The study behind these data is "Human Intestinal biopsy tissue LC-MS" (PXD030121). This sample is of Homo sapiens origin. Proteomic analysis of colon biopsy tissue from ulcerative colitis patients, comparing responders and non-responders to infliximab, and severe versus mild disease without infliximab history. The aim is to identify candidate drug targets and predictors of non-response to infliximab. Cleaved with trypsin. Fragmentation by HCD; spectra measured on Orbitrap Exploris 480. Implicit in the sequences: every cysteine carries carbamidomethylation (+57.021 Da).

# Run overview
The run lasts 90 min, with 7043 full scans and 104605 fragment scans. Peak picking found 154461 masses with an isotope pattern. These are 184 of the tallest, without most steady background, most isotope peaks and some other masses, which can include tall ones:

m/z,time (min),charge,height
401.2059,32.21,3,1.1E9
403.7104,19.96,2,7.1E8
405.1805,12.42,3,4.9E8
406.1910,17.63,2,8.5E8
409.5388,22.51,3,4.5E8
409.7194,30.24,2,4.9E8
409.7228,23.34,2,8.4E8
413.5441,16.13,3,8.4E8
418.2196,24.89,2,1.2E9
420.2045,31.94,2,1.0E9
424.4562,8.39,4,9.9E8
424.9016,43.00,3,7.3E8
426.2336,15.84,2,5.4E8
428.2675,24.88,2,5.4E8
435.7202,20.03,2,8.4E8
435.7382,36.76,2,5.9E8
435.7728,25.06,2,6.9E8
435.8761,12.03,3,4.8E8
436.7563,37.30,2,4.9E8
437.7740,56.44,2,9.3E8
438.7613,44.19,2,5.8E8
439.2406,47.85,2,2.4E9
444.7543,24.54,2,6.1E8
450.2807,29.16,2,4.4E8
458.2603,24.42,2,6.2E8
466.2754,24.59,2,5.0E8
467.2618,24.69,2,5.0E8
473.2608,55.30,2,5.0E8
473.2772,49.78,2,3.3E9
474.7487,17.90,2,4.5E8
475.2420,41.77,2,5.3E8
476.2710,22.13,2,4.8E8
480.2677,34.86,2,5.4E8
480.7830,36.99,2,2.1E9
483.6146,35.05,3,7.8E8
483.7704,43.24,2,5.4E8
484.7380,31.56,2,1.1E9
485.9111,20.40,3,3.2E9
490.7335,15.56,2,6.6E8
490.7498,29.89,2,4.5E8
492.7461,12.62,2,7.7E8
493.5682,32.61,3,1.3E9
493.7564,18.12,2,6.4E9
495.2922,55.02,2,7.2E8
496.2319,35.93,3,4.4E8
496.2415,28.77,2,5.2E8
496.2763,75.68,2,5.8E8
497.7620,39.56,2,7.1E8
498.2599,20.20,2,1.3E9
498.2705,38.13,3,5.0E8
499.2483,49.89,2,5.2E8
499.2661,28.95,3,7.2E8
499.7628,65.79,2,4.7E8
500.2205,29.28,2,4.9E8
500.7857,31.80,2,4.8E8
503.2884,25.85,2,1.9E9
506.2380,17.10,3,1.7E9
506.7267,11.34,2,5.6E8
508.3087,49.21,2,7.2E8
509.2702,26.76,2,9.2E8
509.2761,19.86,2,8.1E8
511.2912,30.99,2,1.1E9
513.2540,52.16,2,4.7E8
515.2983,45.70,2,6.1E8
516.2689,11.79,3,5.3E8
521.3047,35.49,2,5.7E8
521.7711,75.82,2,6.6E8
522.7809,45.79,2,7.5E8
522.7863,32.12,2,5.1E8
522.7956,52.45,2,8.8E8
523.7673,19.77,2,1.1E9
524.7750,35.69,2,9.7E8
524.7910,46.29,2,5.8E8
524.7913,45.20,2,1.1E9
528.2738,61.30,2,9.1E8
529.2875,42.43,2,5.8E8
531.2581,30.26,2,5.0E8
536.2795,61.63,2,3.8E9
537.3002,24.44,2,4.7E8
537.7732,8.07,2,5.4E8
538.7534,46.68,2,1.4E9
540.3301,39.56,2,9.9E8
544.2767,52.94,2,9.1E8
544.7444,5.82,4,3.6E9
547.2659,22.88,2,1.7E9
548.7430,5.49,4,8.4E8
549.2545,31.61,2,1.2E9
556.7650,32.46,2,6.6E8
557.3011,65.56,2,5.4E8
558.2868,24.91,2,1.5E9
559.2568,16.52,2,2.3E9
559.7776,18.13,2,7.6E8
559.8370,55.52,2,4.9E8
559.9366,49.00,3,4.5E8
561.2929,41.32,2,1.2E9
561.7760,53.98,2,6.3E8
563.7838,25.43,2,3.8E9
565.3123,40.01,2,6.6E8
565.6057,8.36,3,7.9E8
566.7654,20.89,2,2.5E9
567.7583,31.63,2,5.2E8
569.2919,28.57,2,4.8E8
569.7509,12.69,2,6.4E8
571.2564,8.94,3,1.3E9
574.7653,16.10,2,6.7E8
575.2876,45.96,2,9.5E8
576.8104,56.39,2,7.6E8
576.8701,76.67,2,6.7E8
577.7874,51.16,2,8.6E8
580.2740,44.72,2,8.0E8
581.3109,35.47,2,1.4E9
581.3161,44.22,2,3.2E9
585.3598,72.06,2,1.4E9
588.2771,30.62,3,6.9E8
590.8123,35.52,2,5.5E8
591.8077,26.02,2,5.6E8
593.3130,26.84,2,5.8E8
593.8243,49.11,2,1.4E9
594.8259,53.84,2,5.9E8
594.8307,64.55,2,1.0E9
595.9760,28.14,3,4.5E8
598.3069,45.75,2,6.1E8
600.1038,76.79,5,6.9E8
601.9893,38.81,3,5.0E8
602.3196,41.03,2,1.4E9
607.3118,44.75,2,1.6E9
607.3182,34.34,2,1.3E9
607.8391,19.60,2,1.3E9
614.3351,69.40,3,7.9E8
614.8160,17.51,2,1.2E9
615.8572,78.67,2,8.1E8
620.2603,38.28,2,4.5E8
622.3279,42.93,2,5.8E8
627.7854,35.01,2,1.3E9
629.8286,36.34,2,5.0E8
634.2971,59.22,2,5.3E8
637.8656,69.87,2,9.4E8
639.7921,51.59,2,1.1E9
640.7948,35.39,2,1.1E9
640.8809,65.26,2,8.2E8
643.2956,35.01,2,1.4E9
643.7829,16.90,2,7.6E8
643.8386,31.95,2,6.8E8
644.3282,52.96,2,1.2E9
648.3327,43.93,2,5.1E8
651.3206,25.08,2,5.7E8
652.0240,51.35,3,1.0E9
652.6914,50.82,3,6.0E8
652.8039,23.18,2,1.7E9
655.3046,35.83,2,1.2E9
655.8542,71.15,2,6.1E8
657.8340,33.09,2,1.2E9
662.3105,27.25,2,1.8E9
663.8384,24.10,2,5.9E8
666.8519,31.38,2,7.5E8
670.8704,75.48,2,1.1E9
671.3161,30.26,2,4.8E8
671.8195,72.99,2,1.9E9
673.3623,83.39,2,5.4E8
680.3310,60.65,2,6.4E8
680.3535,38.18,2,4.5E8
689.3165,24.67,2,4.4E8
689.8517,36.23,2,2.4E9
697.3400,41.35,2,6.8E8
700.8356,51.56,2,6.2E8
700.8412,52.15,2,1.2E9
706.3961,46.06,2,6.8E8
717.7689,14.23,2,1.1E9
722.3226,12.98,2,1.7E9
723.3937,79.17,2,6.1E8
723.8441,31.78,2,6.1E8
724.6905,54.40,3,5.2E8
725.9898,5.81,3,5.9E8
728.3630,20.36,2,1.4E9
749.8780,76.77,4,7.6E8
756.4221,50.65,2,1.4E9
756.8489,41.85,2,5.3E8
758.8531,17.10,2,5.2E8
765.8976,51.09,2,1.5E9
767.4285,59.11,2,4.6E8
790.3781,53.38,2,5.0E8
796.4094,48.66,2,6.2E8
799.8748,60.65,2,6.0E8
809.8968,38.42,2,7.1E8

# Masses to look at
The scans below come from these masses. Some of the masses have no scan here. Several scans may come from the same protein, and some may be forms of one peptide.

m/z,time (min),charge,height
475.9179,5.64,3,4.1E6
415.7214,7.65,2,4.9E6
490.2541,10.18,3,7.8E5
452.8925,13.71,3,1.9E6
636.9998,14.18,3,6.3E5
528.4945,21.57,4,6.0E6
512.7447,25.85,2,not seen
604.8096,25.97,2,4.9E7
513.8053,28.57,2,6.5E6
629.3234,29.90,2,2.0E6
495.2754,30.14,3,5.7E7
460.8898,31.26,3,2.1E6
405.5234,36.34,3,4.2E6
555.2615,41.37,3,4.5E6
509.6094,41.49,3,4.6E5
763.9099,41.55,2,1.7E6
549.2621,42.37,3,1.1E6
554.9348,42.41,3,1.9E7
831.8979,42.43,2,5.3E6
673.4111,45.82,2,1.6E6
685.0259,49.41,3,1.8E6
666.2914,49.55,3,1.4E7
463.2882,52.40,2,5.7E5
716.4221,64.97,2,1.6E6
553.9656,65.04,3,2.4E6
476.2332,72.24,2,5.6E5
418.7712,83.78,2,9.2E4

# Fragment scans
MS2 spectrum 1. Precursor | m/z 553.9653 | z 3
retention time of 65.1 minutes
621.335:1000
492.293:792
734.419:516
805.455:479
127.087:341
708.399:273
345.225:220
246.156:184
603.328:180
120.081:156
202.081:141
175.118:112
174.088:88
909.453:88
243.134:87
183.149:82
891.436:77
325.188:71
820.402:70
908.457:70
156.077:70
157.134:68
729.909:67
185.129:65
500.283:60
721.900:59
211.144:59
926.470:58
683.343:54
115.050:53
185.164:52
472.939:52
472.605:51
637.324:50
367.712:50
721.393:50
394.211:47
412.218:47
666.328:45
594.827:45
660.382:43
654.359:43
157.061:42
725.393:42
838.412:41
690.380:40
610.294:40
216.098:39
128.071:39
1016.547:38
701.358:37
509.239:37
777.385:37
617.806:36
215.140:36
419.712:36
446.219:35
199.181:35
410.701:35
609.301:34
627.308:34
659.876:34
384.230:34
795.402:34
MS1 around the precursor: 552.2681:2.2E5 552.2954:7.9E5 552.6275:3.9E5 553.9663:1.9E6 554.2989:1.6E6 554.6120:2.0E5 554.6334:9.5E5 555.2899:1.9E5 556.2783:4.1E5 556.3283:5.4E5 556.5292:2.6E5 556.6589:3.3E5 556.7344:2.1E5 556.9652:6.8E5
Assignments: y5 at 621.34, y4 at 492.29, y6 at 734.42, y7 at 805.46, y3 at 345.23, y2 at 246.16, y5-18 at 603.33, imm. F at 120.08, b3 at 202.08, y1 at 175.12, a3 at 174.09, LE internal at 243.13, PL-28 internal at 183.15, PLN internal at 325.19, b10-18 at 908.46, AL-28 internal at 157.13, y13(2+) at 729.91, AL internal at 185.13, y13-17(2+) 13C at 721.90, PL internal at 211.14, b10 at 926.47, b2 at 115.05, y6(2+) at 367.71, y13-17(2+) at 721.39, b5-18 at 394.21, b5 at 412.22, PLNTGK[+43.0058] internal at 654.36, b9-17 at 838.41, NT internal at 216.10, y9-17 at 1016.55, b6-17 at 509.24, LE-28 internal at 215.14, b7-18 at 609.30, b7 at 627.31
Sequence: GGSPLNTGK[+43.0058]ALEFVAR
Reliability: 90%

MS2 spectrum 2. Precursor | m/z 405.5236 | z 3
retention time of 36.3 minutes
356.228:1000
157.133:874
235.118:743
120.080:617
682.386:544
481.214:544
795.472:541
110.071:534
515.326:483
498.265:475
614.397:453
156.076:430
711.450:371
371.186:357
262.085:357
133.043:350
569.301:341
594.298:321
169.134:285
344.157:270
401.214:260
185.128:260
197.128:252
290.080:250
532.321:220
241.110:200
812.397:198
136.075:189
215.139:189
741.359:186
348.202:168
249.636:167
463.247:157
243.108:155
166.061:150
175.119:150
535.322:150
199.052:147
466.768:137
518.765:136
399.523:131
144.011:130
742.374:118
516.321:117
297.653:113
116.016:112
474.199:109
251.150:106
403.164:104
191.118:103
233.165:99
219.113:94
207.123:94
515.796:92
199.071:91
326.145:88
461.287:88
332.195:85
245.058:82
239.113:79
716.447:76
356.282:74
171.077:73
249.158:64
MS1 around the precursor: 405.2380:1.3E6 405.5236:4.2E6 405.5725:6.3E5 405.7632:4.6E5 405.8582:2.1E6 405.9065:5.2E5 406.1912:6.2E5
Assignments: imm. F at 120.08, y4 at 481.21, imm. H at 110.07, y1 at 156.08, y6(2+) at 371.19, a2 at 262.09, a1 at 133.04, y5 at 594.30, y3 at 344.16, b2 at 290.08, y4(2+) at 241.11, y7 at 812.40, y6 at 741.36, y8(2+) at 463.25, y2 at 243.11, y9-18(2+) at 518.77, p-18(3+) at 399.52, y5(2+) at 297.65, b4 at 474.20, b3 at 403.16, y3-18 at 326.15, LAF internal at 332.20
Sequence: CELAFLHTSH
Reliability: 99%

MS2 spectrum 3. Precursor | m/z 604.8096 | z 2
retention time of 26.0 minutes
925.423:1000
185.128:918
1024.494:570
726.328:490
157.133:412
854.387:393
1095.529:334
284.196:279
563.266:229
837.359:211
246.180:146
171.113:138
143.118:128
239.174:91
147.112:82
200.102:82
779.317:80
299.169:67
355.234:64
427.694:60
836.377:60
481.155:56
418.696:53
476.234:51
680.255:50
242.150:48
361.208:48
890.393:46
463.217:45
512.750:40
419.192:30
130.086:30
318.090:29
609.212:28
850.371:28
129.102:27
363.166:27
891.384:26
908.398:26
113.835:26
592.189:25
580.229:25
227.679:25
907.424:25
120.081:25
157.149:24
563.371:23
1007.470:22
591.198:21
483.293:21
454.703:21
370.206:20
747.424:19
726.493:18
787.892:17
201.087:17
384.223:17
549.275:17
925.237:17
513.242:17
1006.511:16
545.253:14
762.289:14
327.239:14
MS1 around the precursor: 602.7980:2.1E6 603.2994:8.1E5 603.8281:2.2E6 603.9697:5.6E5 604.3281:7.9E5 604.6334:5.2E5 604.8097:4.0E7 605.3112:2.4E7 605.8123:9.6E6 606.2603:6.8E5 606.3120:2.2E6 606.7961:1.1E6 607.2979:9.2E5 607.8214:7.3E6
Assignments: y8 at 925.42, b2 at 185.13, y9 at 1024.49, y6 at 726.33, a2 at 157.13, y7 at 854.39, y10 at 1095.53, b3 at 284.20, y5 at 563.27, y7-17 at 837.36, y2 at 246.18, AV internal at 171.11, AV-28 internal at 143.12, y1 at 147.11, AQ internal at 200.10, VAQ internal at 299.17, b4 at 355.23, y7(2+) at 427.69, y7-18 at 836.38, YSDD internal at 481.16, y7-18(2+) at 418.70, y4 at 476.23, AVA internal at 242.15, y3 at 361.21, y8(2+) at 463.22, y9(2+) at 512.75, y1-17 at 130.09, SDD internal at 318.09, y1-18 at 129.10, AQY internal at 363.17, y8-17 at 908.40, y9-17 at 1007.47, b5 at 483.29, y8-17(2+) at 454.70, AVAQ internal at 370.21, y5-18 at 545.25, a4 at 327.24
Sequence: IAVAQYSDDVK
Reliability: 99%

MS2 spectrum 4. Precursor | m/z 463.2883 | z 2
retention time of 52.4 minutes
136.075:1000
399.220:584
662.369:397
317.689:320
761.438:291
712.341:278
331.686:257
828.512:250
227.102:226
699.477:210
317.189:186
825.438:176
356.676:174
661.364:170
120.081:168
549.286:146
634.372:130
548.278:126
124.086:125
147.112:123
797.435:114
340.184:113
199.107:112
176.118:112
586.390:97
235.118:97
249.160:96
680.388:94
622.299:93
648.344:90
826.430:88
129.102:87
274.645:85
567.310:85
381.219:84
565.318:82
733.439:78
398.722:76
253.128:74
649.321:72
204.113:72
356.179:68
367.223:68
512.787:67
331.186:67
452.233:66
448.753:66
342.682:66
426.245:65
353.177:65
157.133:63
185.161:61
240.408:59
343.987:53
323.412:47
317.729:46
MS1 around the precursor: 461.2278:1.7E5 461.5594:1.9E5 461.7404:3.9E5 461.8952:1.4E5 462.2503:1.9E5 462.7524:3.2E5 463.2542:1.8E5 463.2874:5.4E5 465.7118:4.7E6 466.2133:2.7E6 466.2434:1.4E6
Assignments: b7-18 at 761.44, y7 at 828.51, b2 at 227.10, y6 at 699.48, y1 at 147.11, b3 at 340.18, a2 at 199.11, y5 at 586.39, b6 at 680.39, y1-18 at 129.10, b5 at 567.31
Sequence: PEILNLVK
Reliability: 99%

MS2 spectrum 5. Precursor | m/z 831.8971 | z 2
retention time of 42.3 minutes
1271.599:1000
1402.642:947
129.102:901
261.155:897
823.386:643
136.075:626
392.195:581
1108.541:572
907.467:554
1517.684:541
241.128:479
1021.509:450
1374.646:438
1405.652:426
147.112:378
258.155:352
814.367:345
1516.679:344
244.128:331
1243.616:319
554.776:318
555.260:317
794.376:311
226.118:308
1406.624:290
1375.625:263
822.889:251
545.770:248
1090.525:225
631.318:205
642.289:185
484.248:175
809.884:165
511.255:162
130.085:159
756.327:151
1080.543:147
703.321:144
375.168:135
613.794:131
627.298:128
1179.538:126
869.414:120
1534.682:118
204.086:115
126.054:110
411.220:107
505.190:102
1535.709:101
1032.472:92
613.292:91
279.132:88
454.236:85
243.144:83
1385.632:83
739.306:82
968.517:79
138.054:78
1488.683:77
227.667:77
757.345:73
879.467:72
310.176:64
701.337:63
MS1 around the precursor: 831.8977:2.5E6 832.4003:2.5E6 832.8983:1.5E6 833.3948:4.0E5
Assignments: b10 at 1271.60, b11 at 1402.64, y1-18 at 129.10, y2 at 261.16, p-17(2+) at 823.39, imm. Y at 136.08, y3 at 392.20, b9 at 1108.54, b7 at 907.47, b12 13C at 1517.68, b2-17 at 241.13, b8 at 1021.51, a11 at 1374.65, y11 at 1405.65, y1 at 147.11, b2 at 258.16, b12 at 1516.68, y2-17 at 244.13, b9(2+) at 554.78, y4 at 555.26, b6 at 794.38, p-18(2+) at 822.89, b9-18(2+) at 545.77, b9-18 at 1090.53, b5 at 631.32, y5 at 642.29, b4 at 484.25, b8(2+) at 511.26, y1-17 at 130.09, y6 at 756.33, a9 at 1080.54, y11(2+) at 703.32, y3-17 at 375.17, b10-18(2+) at 627.30, y9 at 1179.54, y7 at 869.41, y8 at 1032.47, b7(2+) at 454.24, y2-18 at 243.14, b11-17 at 1385.63, y6-17 at 739.31, a12 at 1488.68, a7 at 879.47
Sequence: TRPEFYLNSYMNK
Reliability: 99%

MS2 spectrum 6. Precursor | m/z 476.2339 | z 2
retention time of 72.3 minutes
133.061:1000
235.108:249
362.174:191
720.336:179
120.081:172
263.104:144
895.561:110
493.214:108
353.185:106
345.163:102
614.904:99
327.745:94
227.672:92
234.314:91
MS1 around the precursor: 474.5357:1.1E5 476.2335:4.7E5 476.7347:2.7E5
Assignments: y1 at 133.06, a2 at 235.11, b3 at 362.17, b6 at 720.34, imm. F at 120.08, b2 at 263.10, b4 at 493.21, VMN internal at 345.16
Sequence: DFVMNLVN
Reliability: 99%

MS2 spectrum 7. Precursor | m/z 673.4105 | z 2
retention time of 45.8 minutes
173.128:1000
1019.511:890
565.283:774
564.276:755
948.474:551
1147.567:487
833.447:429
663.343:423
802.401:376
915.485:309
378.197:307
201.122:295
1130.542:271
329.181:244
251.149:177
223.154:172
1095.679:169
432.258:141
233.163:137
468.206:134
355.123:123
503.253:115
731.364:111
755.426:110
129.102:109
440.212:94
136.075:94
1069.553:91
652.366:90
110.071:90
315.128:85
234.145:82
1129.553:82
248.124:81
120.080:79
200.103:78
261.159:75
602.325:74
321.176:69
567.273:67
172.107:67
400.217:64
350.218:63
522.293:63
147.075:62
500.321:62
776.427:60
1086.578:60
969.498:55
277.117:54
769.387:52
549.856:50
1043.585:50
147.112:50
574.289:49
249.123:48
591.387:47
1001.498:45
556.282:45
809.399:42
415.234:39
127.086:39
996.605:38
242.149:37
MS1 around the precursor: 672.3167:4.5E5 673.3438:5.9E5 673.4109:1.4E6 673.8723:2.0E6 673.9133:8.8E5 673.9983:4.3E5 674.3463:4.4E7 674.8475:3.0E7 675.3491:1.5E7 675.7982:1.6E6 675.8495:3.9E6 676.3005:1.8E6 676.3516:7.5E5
Assignments: y3-18 at 329.18, b2 at 251.15, a2 at 223.15, y10 at 1095.68, y7 at 755.43, imm. H at 110.07, y2 at 248.12, b3 at 350.22, y1 at 147.08, b9(2+) at 500.32, b10(2+) at 549.86, b5 at 591.39, y9 at 996.61
Sequence: HIVLKPPTIVTQ
Reliability: 50%

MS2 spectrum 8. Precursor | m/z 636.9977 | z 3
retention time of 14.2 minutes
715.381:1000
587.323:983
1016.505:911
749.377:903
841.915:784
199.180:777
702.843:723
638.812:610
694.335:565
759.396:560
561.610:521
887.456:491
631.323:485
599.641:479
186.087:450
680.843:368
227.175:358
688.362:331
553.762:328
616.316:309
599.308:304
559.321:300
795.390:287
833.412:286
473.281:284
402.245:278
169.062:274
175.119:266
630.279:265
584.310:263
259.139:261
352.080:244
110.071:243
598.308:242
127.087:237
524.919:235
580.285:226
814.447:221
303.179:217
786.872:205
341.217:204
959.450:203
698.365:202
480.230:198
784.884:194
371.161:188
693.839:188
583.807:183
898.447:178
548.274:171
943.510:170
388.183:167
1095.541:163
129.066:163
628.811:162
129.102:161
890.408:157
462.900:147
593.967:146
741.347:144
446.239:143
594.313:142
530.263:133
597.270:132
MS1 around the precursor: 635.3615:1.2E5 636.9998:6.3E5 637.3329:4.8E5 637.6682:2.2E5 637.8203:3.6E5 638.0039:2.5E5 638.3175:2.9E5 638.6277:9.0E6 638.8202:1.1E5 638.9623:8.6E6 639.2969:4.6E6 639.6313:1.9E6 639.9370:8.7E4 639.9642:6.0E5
Assignments: y6 at 715.38, y5 at 587.32, y13(2+) at 749.38, y15(2+) at 841.92, a2 at 199.18, y15(3+) at 561.61, p-17(3+) at 631.32, y16(3+) 13C at 599.64, NA internal at 186.09, y12(2+) at 680.84, b2 at 227.18, y16(3+) at 599.31, b15-17(2+) at 795.39, y15-17(2+) at 833.41, y4 at 473.28, y3 at 402.25, y1 at 175.12, imm. H at 110.07, y7 at 814.45, y2 at 303.18, b3 at 341.22, y6-17 at 698.37, y14(2+) at 784.88, y16(2+) at 898.45, b10(2+) at 548.27, y8 at 943.51, b10 at 1095.54, y11-17(2+) at 628.81
Sequence: LLNAHSSKDEVQNAVQR
Reliability: 99%

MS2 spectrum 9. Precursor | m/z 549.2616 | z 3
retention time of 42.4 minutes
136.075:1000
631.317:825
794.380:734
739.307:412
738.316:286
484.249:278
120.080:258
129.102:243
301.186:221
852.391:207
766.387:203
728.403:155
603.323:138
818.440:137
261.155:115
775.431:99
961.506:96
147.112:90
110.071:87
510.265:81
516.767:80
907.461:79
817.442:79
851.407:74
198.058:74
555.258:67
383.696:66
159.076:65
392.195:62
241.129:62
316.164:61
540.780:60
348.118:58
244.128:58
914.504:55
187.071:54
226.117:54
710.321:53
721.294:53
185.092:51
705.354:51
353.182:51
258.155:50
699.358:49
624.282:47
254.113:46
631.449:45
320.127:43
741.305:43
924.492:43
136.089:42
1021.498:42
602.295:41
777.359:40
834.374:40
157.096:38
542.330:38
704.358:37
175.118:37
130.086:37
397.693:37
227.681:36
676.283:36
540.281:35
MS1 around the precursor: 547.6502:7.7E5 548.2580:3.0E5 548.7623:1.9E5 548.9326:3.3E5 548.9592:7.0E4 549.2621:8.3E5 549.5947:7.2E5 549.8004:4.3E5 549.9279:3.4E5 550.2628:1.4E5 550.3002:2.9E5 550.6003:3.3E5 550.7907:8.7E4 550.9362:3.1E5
Assignments: no ion series assigned
Sequence: unidentified

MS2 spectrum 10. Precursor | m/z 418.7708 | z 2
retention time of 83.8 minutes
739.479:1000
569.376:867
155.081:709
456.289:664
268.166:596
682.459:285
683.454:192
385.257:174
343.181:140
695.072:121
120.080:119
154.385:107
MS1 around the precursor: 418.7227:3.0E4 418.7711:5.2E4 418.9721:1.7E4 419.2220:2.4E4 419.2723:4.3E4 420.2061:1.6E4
Assignments: y7 at 739.48, y5 at 569.38, b2 at 155.08, y4 at 456.29, b3 at 268.17, y6 at 682.46, y3 at 385.26
Sequence: PGLLAPLR
Reliability: 99%

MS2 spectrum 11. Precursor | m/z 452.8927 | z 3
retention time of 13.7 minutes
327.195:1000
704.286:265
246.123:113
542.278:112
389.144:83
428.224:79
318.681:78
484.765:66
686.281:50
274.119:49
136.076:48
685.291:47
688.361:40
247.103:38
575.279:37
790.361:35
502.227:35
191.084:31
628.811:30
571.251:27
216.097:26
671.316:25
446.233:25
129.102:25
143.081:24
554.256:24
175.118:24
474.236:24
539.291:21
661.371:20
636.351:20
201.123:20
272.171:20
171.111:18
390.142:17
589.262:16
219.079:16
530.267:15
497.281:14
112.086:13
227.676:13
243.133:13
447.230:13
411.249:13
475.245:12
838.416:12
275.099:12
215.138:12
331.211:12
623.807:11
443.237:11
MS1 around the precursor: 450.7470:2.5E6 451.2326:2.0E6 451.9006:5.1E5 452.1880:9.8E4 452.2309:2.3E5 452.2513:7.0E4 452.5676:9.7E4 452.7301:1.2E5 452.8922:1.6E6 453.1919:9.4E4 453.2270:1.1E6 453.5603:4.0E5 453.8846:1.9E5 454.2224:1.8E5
Assignments: no ion series assigned
Sequence: none found

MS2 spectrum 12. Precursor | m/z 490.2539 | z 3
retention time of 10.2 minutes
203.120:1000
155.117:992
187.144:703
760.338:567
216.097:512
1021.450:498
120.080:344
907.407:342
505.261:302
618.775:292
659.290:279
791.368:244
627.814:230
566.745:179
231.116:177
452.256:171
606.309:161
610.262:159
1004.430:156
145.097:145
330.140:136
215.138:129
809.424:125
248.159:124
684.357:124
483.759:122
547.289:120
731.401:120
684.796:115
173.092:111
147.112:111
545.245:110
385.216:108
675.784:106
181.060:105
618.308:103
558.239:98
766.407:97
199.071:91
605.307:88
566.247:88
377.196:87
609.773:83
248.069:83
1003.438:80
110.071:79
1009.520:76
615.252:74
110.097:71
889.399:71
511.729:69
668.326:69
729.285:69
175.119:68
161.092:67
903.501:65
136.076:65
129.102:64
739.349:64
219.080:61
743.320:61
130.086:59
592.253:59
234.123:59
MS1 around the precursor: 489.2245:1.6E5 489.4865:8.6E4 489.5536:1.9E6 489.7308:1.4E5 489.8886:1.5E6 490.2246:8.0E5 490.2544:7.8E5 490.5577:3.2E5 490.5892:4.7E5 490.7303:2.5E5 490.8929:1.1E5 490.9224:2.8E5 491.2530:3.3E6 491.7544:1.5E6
Assignments: a2 at 187.14, y8(2+) at 505.26, y11(2+) at 627.81, b2 at 215.14, y5 at 684.36, y4 at 547.29, y6-17 at 766.41, imm. H at 110.07, y8 at 1009.52, b7-18 at 668.33, y1 at 175.12
Sequence: TLSGTPEVHSNK[+43.0058]R
Reliability: 40%

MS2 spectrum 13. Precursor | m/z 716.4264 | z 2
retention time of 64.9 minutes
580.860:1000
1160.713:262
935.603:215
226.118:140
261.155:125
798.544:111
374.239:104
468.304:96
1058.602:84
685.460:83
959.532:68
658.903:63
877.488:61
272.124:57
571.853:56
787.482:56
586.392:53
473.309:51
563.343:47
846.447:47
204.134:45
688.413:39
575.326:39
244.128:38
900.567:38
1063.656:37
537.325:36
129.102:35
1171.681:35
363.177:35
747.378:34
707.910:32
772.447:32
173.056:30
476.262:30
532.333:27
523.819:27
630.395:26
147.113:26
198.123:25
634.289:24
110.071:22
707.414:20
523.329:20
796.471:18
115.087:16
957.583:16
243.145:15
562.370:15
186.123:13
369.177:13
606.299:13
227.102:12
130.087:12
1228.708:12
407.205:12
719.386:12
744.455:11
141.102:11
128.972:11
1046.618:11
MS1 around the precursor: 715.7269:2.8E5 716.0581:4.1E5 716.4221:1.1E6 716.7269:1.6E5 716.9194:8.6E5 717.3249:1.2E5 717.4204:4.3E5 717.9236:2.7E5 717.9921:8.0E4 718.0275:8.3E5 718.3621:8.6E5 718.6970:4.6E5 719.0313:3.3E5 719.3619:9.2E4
Assignments: y11(2+) at 580.86, y11 at 1160.71, y9 at 935.60, PQ internal at 226.12, y3 at 261.16, y8 at 798.54, y4 at 374.24, y9(2+) at 468.30, b10 at 1058.60, y7 at 685.46, b9 at 959.53, y13(2+) at 658.90, b3 at 272.12, y6 at 586.39, y5 at 473.31, b8 at 846.45, y2 at 204.13, PQHLVL internal at 688.41, PQHLV internal at 575.33, a3 at 244.13, y10 at 1063.66, y1-18 at 129.10, b11 at 1171.68, PQH internal at 363.18, b7 at 747.38, p-17(2+) at 707.91, b2 at 173.06, PQHL internal at 476.26, y10(2+) at 532.33, y10-17(2+) at 523.82, y12(2+) at 630.40, y1 at 147.11, PQ-28 internal at 198.12, b6 at 634.29, imm. H at 110.07, p-18(2+) at 707.41, y3-18 at 243.15, y2-18 at 186.12, b4 at 369.18, a6 at 606.30, y1-17 at 130.09, b12 at 1228.71, a7 at 719.39
Sequence: DGVPQHLVLVLGGK
Reliability: 90%

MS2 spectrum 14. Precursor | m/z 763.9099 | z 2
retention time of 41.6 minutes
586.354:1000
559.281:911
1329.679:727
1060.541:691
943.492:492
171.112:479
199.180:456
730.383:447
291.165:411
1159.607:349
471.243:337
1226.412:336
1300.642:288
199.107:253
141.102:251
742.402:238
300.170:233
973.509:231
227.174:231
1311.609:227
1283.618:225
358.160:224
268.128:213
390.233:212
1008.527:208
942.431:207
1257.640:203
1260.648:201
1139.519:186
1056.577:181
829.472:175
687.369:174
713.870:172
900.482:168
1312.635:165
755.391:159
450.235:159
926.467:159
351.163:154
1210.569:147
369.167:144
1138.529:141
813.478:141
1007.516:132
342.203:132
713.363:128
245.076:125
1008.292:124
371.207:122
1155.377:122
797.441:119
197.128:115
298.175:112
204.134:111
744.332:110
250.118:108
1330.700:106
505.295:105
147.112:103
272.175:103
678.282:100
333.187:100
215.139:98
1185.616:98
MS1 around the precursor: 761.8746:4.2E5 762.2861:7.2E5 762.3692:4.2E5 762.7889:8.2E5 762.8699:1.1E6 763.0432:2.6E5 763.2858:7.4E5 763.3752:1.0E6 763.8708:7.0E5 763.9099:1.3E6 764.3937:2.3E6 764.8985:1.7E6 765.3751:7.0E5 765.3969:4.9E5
Assignments: y5 at 559.28, y8 at 943.49, a2 at 199.18, y6 at 730.38, b4 at 471.24, y11 at 1300.64, b2 at 227.17, y11-17 at 1283.62, IDE internal at 358.16, y9 at 1056.58, p-17(2+) at 755.39, y8-17 at 926.47, b3 at 342.20, b7 at 797.44, y3 at 333.19, y10 at 1185.62
Sequence: IIDELNVK[+43.0058]PEGTR
Reliability: 90%

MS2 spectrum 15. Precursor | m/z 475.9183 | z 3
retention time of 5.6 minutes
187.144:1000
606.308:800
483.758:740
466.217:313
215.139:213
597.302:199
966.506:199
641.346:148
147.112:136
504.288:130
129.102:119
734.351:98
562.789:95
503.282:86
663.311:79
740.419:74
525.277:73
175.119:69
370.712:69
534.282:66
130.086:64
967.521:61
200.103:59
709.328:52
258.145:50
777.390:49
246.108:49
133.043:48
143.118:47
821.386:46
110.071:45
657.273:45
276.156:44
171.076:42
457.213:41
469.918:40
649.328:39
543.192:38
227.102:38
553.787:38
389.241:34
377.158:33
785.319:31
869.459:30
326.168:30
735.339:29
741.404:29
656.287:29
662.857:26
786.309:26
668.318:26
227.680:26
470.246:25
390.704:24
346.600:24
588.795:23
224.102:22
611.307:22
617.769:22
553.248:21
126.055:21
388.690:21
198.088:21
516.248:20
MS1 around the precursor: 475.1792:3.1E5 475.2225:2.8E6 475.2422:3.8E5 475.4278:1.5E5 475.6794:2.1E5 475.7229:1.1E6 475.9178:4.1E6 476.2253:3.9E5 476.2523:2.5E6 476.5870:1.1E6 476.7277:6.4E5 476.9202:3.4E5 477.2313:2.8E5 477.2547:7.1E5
Assignments: a2 at 187.14, y11(2+) at 606.31, y8(2+) at 483.76, b2 at 215.14, y11-18(2+) at 597.30, y8 at 966.51, y5 at 641.35, y4 at 504.29, y10(2+) at 562.79, y6 at 740.42, y9-18(2+) at 525.28, y1 at 175.12, y6(2+) at 370.71, y9(2+) at 534.28, LSG internal at 258.15, SGT internal at 246.11, imm. H at 110.07, p-18(3+) at 469.92, PE internal at 227.10, y10-18(2+) at 553.79, y7 at 869.46, PEV internal at 326.17, y12(2+) at 662.86, b7-18 at 668.32, p-17(3+) at 470.25
Sequence: TLSGTPEVHSNKR
Reliability: 99%

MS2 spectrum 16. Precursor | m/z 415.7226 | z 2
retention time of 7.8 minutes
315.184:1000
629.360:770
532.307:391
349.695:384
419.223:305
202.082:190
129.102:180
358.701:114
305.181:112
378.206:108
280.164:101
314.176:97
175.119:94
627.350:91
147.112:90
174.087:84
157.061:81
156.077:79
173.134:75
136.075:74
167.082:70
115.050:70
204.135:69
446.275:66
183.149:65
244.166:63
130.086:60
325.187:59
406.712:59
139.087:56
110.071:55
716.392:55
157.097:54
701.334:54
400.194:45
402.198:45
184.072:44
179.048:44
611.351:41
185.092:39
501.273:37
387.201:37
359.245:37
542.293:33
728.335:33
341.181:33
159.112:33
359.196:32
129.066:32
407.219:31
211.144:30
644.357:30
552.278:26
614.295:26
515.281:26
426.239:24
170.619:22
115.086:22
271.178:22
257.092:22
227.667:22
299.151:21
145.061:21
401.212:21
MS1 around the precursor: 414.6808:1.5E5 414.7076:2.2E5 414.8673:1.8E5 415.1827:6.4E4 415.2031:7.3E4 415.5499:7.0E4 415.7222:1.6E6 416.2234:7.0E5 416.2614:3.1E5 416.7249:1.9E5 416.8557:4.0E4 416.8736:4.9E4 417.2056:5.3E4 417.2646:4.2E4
Compared with scan 1, the neutral mass is about 829.44 Da lighter. Shared peaks include that scan's b2 and b3. Shifted by that mass, divided by the ion's charge: scan 1's y13(2+) to 315.18 (y6(2+) here).
Assignments: y6(2+) at 315.18, y6 at 629.36, y5 at 532.31, y7-18(2+) at 349.70, y4 at 419.22, b3 at 202.08, y1-18 at 129.10, y7(2+) at 358.70, y3 at 305.18, y8-18(2+) at 378.21, y1 at 147.11, a3 at 174.09, SP-18 internal at 167.08, b2 at 115.05, y2 at 204.14, PL-28 internal at 183.15, y1-17 at 130.09, PLN internal at 325.19, p-18(2+) at 406.71, y7 at 716.39, SP-28 internal at 157.10, y4-17 at 402.20, b3-18 at 184.07, y6-18 at 611.35, SP internal at 185.09, PL internal at 211.14, y5-17 at 515.28, GS internal at 145.06, y4-18 at 401.21
Sequence: GGSPLNTGK
Reliability: 99%

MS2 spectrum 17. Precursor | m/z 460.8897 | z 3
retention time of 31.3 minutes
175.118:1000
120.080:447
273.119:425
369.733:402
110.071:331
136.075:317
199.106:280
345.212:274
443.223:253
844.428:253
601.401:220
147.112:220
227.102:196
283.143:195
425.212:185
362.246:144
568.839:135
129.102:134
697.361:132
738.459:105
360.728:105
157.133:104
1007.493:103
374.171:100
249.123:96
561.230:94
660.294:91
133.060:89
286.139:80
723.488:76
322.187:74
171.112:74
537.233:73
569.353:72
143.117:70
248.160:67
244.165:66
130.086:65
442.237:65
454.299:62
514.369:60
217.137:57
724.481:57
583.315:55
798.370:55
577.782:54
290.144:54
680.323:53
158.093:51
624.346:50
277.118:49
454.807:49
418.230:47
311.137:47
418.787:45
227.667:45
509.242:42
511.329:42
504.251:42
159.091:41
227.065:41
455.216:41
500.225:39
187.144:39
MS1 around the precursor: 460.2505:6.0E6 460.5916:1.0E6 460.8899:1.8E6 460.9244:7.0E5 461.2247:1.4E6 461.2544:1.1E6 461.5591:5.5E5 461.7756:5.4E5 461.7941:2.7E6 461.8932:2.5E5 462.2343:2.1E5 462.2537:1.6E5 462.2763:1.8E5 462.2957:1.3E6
Assignments: imm. F at 120.08, imm. H at 110.07, imm. Y at 136.08, a2 at 199.11, y3 at 345.21, y7 at 844.43, y1 at 147.11, b2 at 227.10, y1-18 at 129.10, y6 at 697.36, y8 at 1007.49, b3 at 374.17, b4 at 537.23, y2 at 248.16, y1-17 at 130.09, y5 at 583.32, y9(2+) at 577.78, y8(2+) at 504.25, p-17(3+) at 455.22, FNTH internal at 500.23
Sequence: PEFYFNTHPTK
Reliability: 99%

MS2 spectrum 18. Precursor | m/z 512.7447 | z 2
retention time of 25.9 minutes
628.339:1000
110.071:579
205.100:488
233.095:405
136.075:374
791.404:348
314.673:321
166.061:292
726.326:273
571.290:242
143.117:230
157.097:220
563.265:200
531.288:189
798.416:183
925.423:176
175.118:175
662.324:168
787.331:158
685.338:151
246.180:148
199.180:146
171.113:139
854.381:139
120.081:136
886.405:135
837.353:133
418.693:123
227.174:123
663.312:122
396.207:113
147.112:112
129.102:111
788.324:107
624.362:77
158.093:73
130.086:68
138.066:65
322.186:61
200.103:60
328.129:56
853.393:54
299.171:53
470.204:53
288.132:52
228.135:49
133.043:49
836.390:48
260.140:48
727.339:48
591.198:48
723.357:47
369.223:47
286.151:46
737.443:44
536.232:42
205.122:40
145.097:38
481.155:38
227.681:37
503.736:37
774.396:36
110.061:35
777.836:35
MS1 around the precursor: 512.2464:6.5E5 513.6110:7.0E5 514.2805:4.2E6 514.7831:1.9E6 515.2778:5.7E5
Compared with scan 3, the neutral mass is about 184.13 Da lighter. Recurring here: scan 3's y1, y2, y5, y6, y7 and y8. Shifted by that mass: that scan's b5 to 299.17 (b3 here).
Assignments: imm. Y at 136.08, y6 at 726.33, a2 at 143.12, y5 at 563.27, y8 at 925.42, y2 at 246.18, b2 at 171.11, y7 at 854.38, y7-17 at 837.35, y7-18(2+) at 418.69, y1 at 147.11, y1-18 at 129.10, y1-17 at 130.09, b3 at 299.17, YSDD internal at 481.16
Sequence: VAQYSDDVK
Reliability: 90%

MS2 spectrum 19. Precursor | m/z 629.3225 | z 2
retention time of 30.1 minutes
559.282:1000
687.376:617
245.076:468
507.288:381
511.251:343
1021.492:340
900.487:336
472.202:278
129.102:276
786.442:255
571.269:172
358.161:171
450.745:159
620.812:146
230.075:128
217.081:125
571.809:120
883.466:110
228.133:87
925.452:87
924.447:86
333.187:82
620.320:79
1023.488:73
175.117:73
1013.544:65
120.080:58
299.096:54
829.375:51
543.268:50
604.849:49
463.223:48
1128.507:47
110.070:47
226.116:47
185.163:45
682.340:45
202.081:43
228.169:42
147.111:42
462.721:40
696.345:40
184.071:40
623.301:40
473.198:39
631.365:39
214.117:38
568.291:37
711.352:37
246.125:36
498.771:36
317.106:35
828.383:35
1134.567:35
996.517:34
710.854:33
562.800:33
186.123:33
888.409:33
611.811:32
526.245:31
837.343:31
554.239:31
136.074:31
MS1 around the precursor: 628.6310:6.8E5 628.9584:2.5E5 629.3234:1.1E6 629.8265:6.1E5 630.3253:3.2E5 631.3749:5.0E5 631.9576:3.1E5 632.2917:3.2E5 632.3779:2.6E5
Assignments: y5 at 559.28, y6 at 687.38, b2 at 245.08, y9(2+) at 507.29, y8 at 900.49, b4 at 472.20, y7 at 786.44, b5 at 571.27, b3 at 358.16, y8(2+) at 450.75, p-17(2+) at 620.81, a2 at 217.08, y10(2+) at 571.81, y8-17 at 883.47, LN internal at 228.13, b8 at 925.45, y3 at 333.19, p-18(2+) at 620.32, y1 at 175.12, b6-17 at 682.34, VK internal at 228.17, NV internal at 214.12, y9-17(2+) at 498.77, y10-18(2+) at 562.80, NV-28 internal at 186.12, b5-17 at 554.24
Sequence: DELNVKPEGTR
Reliability: 99%

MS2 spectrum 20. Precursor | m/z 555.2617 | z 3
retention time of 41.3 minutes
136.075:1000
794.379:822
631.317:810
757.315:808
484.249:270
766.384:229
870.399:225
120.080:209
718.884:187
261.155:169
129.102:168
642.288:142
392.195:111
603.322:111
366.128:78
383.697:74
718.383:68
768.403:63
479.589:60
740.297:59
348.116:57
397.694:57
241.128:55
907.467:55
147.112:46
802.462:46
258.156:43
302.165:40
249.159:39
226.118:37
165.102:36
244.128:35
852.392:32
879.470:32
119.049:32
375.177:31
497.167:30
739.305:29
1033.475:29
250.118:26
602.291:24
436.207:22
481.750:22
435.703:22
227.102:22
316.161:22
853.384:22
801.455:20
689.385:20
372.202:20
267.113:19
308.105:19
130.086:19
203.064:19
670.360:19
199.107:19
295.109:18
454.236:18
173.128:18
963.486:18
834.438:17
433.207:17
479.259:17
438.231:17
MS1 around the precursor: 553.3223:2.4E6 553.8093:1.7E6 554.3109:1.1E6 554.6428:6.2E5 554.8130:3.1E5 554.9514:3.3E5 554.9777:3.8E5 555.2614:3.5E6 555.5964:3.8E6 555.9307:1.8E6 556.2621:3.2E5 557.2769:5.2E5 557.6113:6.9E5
Against scan 5, this peptide measures about 0.98 Da heavier. Shared peaks include that scan's b5, b6, b7, b7(2+), y1, y2, y3 and y5. Shifted by that mass: scan 5's y6 to 757.32, y7 to 870.40.
Assignments: imm. Y at 136.08, b6 at 794.38, b5 at 631.32, y6 at 757.32, b4 at 484.25, a6 at 766.38, y7 at 870.40, imm. F at 120.08, y2 at 261.16, y1-18 at 129.10, y5 at 642.29, y3 at 392.20, a5 at 603.32, N[+0.9840]SY internal at 366.13, N[+0.9840]SY-18 internal at 348.12, b6(2+) at 397.69, b2-17 at 241.13, b7 at 907.47, y1 at 147.11, b2 at 258.16, y2-17 at 244.13, y7-18 at 852.39, a7 at 879.47, N[+0.9840]SYM internal at 497.17, y6-18 at 739.31, y7(2+) 13C at 436.21, y7(2+) at 435.70, PE internal at 227.10, b5(2+) at 316.16, YM-28 internal at 267.11, y1-17 at 130.09, N[+0.9840]S internal at 203.06, PE-28 internal at 199.11, YM internal at 295.11, b7(2+) at 454.24
Sequence: TRPEFYLN[+0.9840]SYMNK
Reliability: 99%

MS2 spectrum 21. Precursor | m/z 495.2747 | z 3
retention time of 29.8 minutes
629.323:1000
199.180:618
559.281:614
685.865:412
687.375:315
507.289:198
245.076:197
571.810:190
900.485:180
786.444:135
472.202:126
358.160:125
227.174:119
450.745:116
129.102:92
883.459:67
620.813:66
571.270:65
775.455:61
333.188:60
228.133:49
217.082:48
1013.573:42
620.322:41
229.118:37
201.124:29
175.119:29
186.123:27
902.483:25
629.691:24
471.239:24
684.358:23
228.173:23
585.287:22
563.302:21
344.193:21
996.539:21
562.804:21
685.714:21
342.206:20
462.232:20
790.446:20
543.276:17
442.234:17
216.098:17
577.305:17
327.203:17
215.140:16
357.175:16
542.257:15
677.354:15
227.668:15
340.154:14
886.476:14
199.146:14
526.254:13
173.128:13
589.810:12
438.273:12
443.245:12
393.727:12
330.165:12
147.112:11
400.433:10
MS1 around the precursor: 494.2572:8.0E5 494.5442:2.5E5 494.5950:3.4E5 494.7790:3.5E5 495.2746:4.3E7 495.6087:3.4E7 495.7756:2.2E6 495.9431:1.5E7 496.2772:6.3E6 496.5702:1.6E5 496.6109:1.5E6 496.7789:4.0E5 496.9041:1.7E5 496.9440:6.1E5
Relative to scan 14, the neutral mass is about 43.00 Da lighter. The peaks in common include scan 14's b2, b3, b4, y3 and y5. Moved by the same mass: that scan's y6 to 687.38, y8 to 900.49, y9 to 1013.57.
Assignments: y11(2+) at 629.32, a2 at 199.18, y5 at 559.28, y12(2+) at 685.87, y6 at 687.38, y9(2+) at 507.29, DE internal at 245.08, y10(2+) at 571.81, y8 at 900.49, y7 at 786.44, DELN internal at 472.20, IDE internal at 358.16, b2 at 227.17, y8(2+) at 450.75, y8-17 at 883.46, y11-17(2+) at 620.81, y3 at 333.19, LN internal at 228.13, DE-28 internal at 217.08, y9 at 1013.57, y11-18(2+) at 620.32, ID internal at 229.12, ID-28 internal at 201.12, y1 at 175.12, b4 at 471.24, y10-17(2+) at 563.30, y6(2+) at 344.19, y9-17 at 996.54, y10-18(2+) at 562.80, b3 at 342.21, y4 at 462.23, y8-17(2+) at 442.23, LNV internal at 327.20, ELN internal at 357.18, y5-17 at 542.26, y12-17(2+) at 677.35, a4 at 443.25, y7(2+) at 393.73
Sequence: IIDELNVKPEGTR
Reliability: 99%

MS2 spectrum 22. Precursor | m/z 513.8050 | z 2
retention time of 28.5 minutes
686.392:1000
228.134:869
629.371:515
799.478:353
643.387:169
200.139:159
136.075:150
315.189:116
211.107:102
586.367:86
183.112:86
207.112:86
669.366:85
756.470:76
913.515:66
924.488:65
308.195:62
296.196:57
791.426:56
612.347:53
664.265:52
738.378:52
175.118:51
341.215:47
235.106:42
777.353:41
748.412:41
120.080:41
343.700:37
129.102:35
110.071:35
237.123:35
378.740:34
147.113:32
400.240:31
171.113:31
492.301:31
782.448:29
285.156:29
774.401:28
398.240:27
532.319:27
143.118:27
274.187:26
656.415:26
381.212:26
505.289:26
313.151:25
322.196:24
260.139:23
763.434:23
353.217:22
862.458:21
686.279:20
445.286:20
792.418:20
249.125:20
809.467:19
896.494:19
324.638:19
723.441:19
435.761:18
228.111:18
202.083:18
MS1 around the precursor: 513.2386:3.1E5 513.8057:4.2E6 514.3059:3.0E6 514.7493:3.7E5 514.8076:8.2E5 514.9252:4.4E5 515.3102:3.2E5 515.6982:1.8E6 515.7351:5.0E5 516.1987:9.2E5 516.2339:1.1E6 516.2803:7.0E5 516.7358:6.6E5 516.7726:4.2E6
Assignments: y6 at 686.39, b2 at 228.13, y5 at 629.37, y7 at 799.48, a2 at 200.14, y5(2+) at 315.19, b2-17 at 211.11, y6-17 at 669.37, y8 at 913.52, y5-17 at 612.35, y1 at 175.12, b3 at 341.22, y6(2+) at 343.70, y7(2+) at 400.24, IG internal at 171.11, y7-17 at 782.45, NIG internal at 285.16, b4 at 398.24, y4 at 532.32, IG-28 internal at 143.12, y2 at 274.19, b4-17 at 381.21, p-17(2+) at 505.29, y3 at 445.29, y8-17 at 896.49
Sequence: LNIGPSK[+43.0058]VR
Reliability: 90%

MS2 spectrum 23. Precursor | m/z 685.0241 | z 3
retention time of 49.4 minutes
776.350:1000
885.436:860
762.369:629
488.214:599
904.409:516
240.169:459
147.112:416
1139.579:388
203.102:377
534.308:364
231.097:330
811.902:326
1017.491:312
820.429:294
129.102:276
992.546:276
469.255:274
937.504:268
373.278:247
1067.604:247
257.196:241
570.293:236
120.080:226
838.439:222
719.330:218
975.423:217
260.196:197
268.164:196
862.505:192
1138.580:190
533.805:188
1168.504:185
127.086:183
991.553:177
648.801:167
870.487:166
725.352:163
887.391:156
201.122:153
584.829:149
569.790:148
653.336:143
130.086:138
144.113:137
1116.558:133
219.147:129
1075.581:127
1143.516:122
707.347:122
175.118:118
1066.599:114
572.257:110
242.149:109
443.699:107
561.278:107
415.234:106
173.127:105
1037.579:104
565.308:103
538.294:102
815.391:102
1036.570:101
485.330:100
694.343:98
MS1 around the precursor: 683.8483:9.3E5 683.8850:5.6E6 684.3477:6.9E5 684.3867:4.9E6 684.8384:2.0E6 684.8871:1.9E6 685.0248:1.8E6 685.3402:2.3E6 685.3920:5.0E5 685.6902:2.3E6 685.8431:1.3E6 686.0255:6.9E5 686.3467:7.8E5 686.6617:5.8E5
Assignments: y7 at 776.35, y8 at 904.41, y9 at 1017.49, b9-18 at 820.43, b10 at 937.50, b9 at 838.44, y6 at 719.33, PAV internal at 268.16, b8 at 725.35, y10 at 1116.56, b8-18 at 707.35, y1 at 175.12, y8-18(2+) at 443.70, b11 13C at 1037.58, b11 at 1036.57
Sequence: NPAVQAGSIVVLQGGEETQR
Reliability: 90%

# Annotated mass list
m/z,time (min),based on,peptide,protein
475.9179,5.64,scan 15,TLSGTPEVHSNKR,COL6A3
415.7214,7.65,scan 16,GGSPLNTGK,COL6A3
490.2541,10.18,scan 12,TLSGTPEVHSNK[+43.0058]R (only a guess),"COL6A3, if the peptide is right"
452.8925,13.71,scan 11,unassigned,-
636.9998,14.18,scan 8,LLNAHSSKDEVQNAVQR,COL6A3
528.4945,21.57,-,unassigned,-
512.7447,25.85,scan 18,VAQYSDDVK,COL6A3
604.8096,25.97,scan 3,IAVAQYSDDVK,COL6A3
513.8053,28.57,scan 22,LNIGPSK[+43.0058]VR,COL6A3
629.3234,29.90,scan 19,DELNVKPEGTR,COL6A3
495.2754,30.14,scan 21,IIDELNVKPEGTR,COL6A3
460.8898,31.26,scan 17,PEFYFNTHPTK,COL6A3
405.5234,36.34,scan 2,CELAFLHTSH,SELENBP1
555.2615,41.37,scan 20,TRPEFYLN[+0.9840]SYMNK,COL6A3
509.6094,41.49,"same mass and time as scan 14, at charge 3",IIDELNVK[+43.0058]PEGTR,COL6A3
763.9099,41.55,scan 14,IIDELNVK[+43.0058]PEGTR,COL6A3
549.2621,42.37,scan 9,unassigned,-
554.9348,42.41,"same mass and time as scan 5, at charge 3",TRPEFYLNSYMNK,COL6A3
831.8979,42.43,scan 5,TRPEFYLNSYMNK,COL6A3
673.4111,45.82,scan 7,HIVLKPPTIVTQ (uncertain),"COL6A3, if the peptide is right"
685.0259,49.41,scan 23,NPAVQAGSIVVLQGGEETQR,PEPD
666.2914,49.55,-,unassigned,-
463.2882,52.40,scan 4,PEILNLVK,COL6A3
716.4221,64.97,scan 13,DGVPQHLVLVLGGK,COL6A3
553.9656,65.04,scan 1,GGSPLNTGK[+43.0058]ALEFVAR,COL6A3
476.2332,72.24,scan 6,DFVMNLVN,COL6A3
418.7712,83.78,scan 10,PGLLAPLR,COL6A3

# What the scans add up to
- Scans 1, 3, 4, 5, 6, 8, 10, 13, 14, 15, 16, 17, 18, 19, 20, 21 and 22: 15 peptides of Collagen alpha-3(VI) chain (COL6A3, P12111). These scans cover residues 495-505, 618-638, 660-667, 862-885, 897-904, 1076-1088, 1285-1301, 1466-1474, 1510-1525 and 1538-1551 of its 3177 residues. Scans 7 and 12 may belong here too.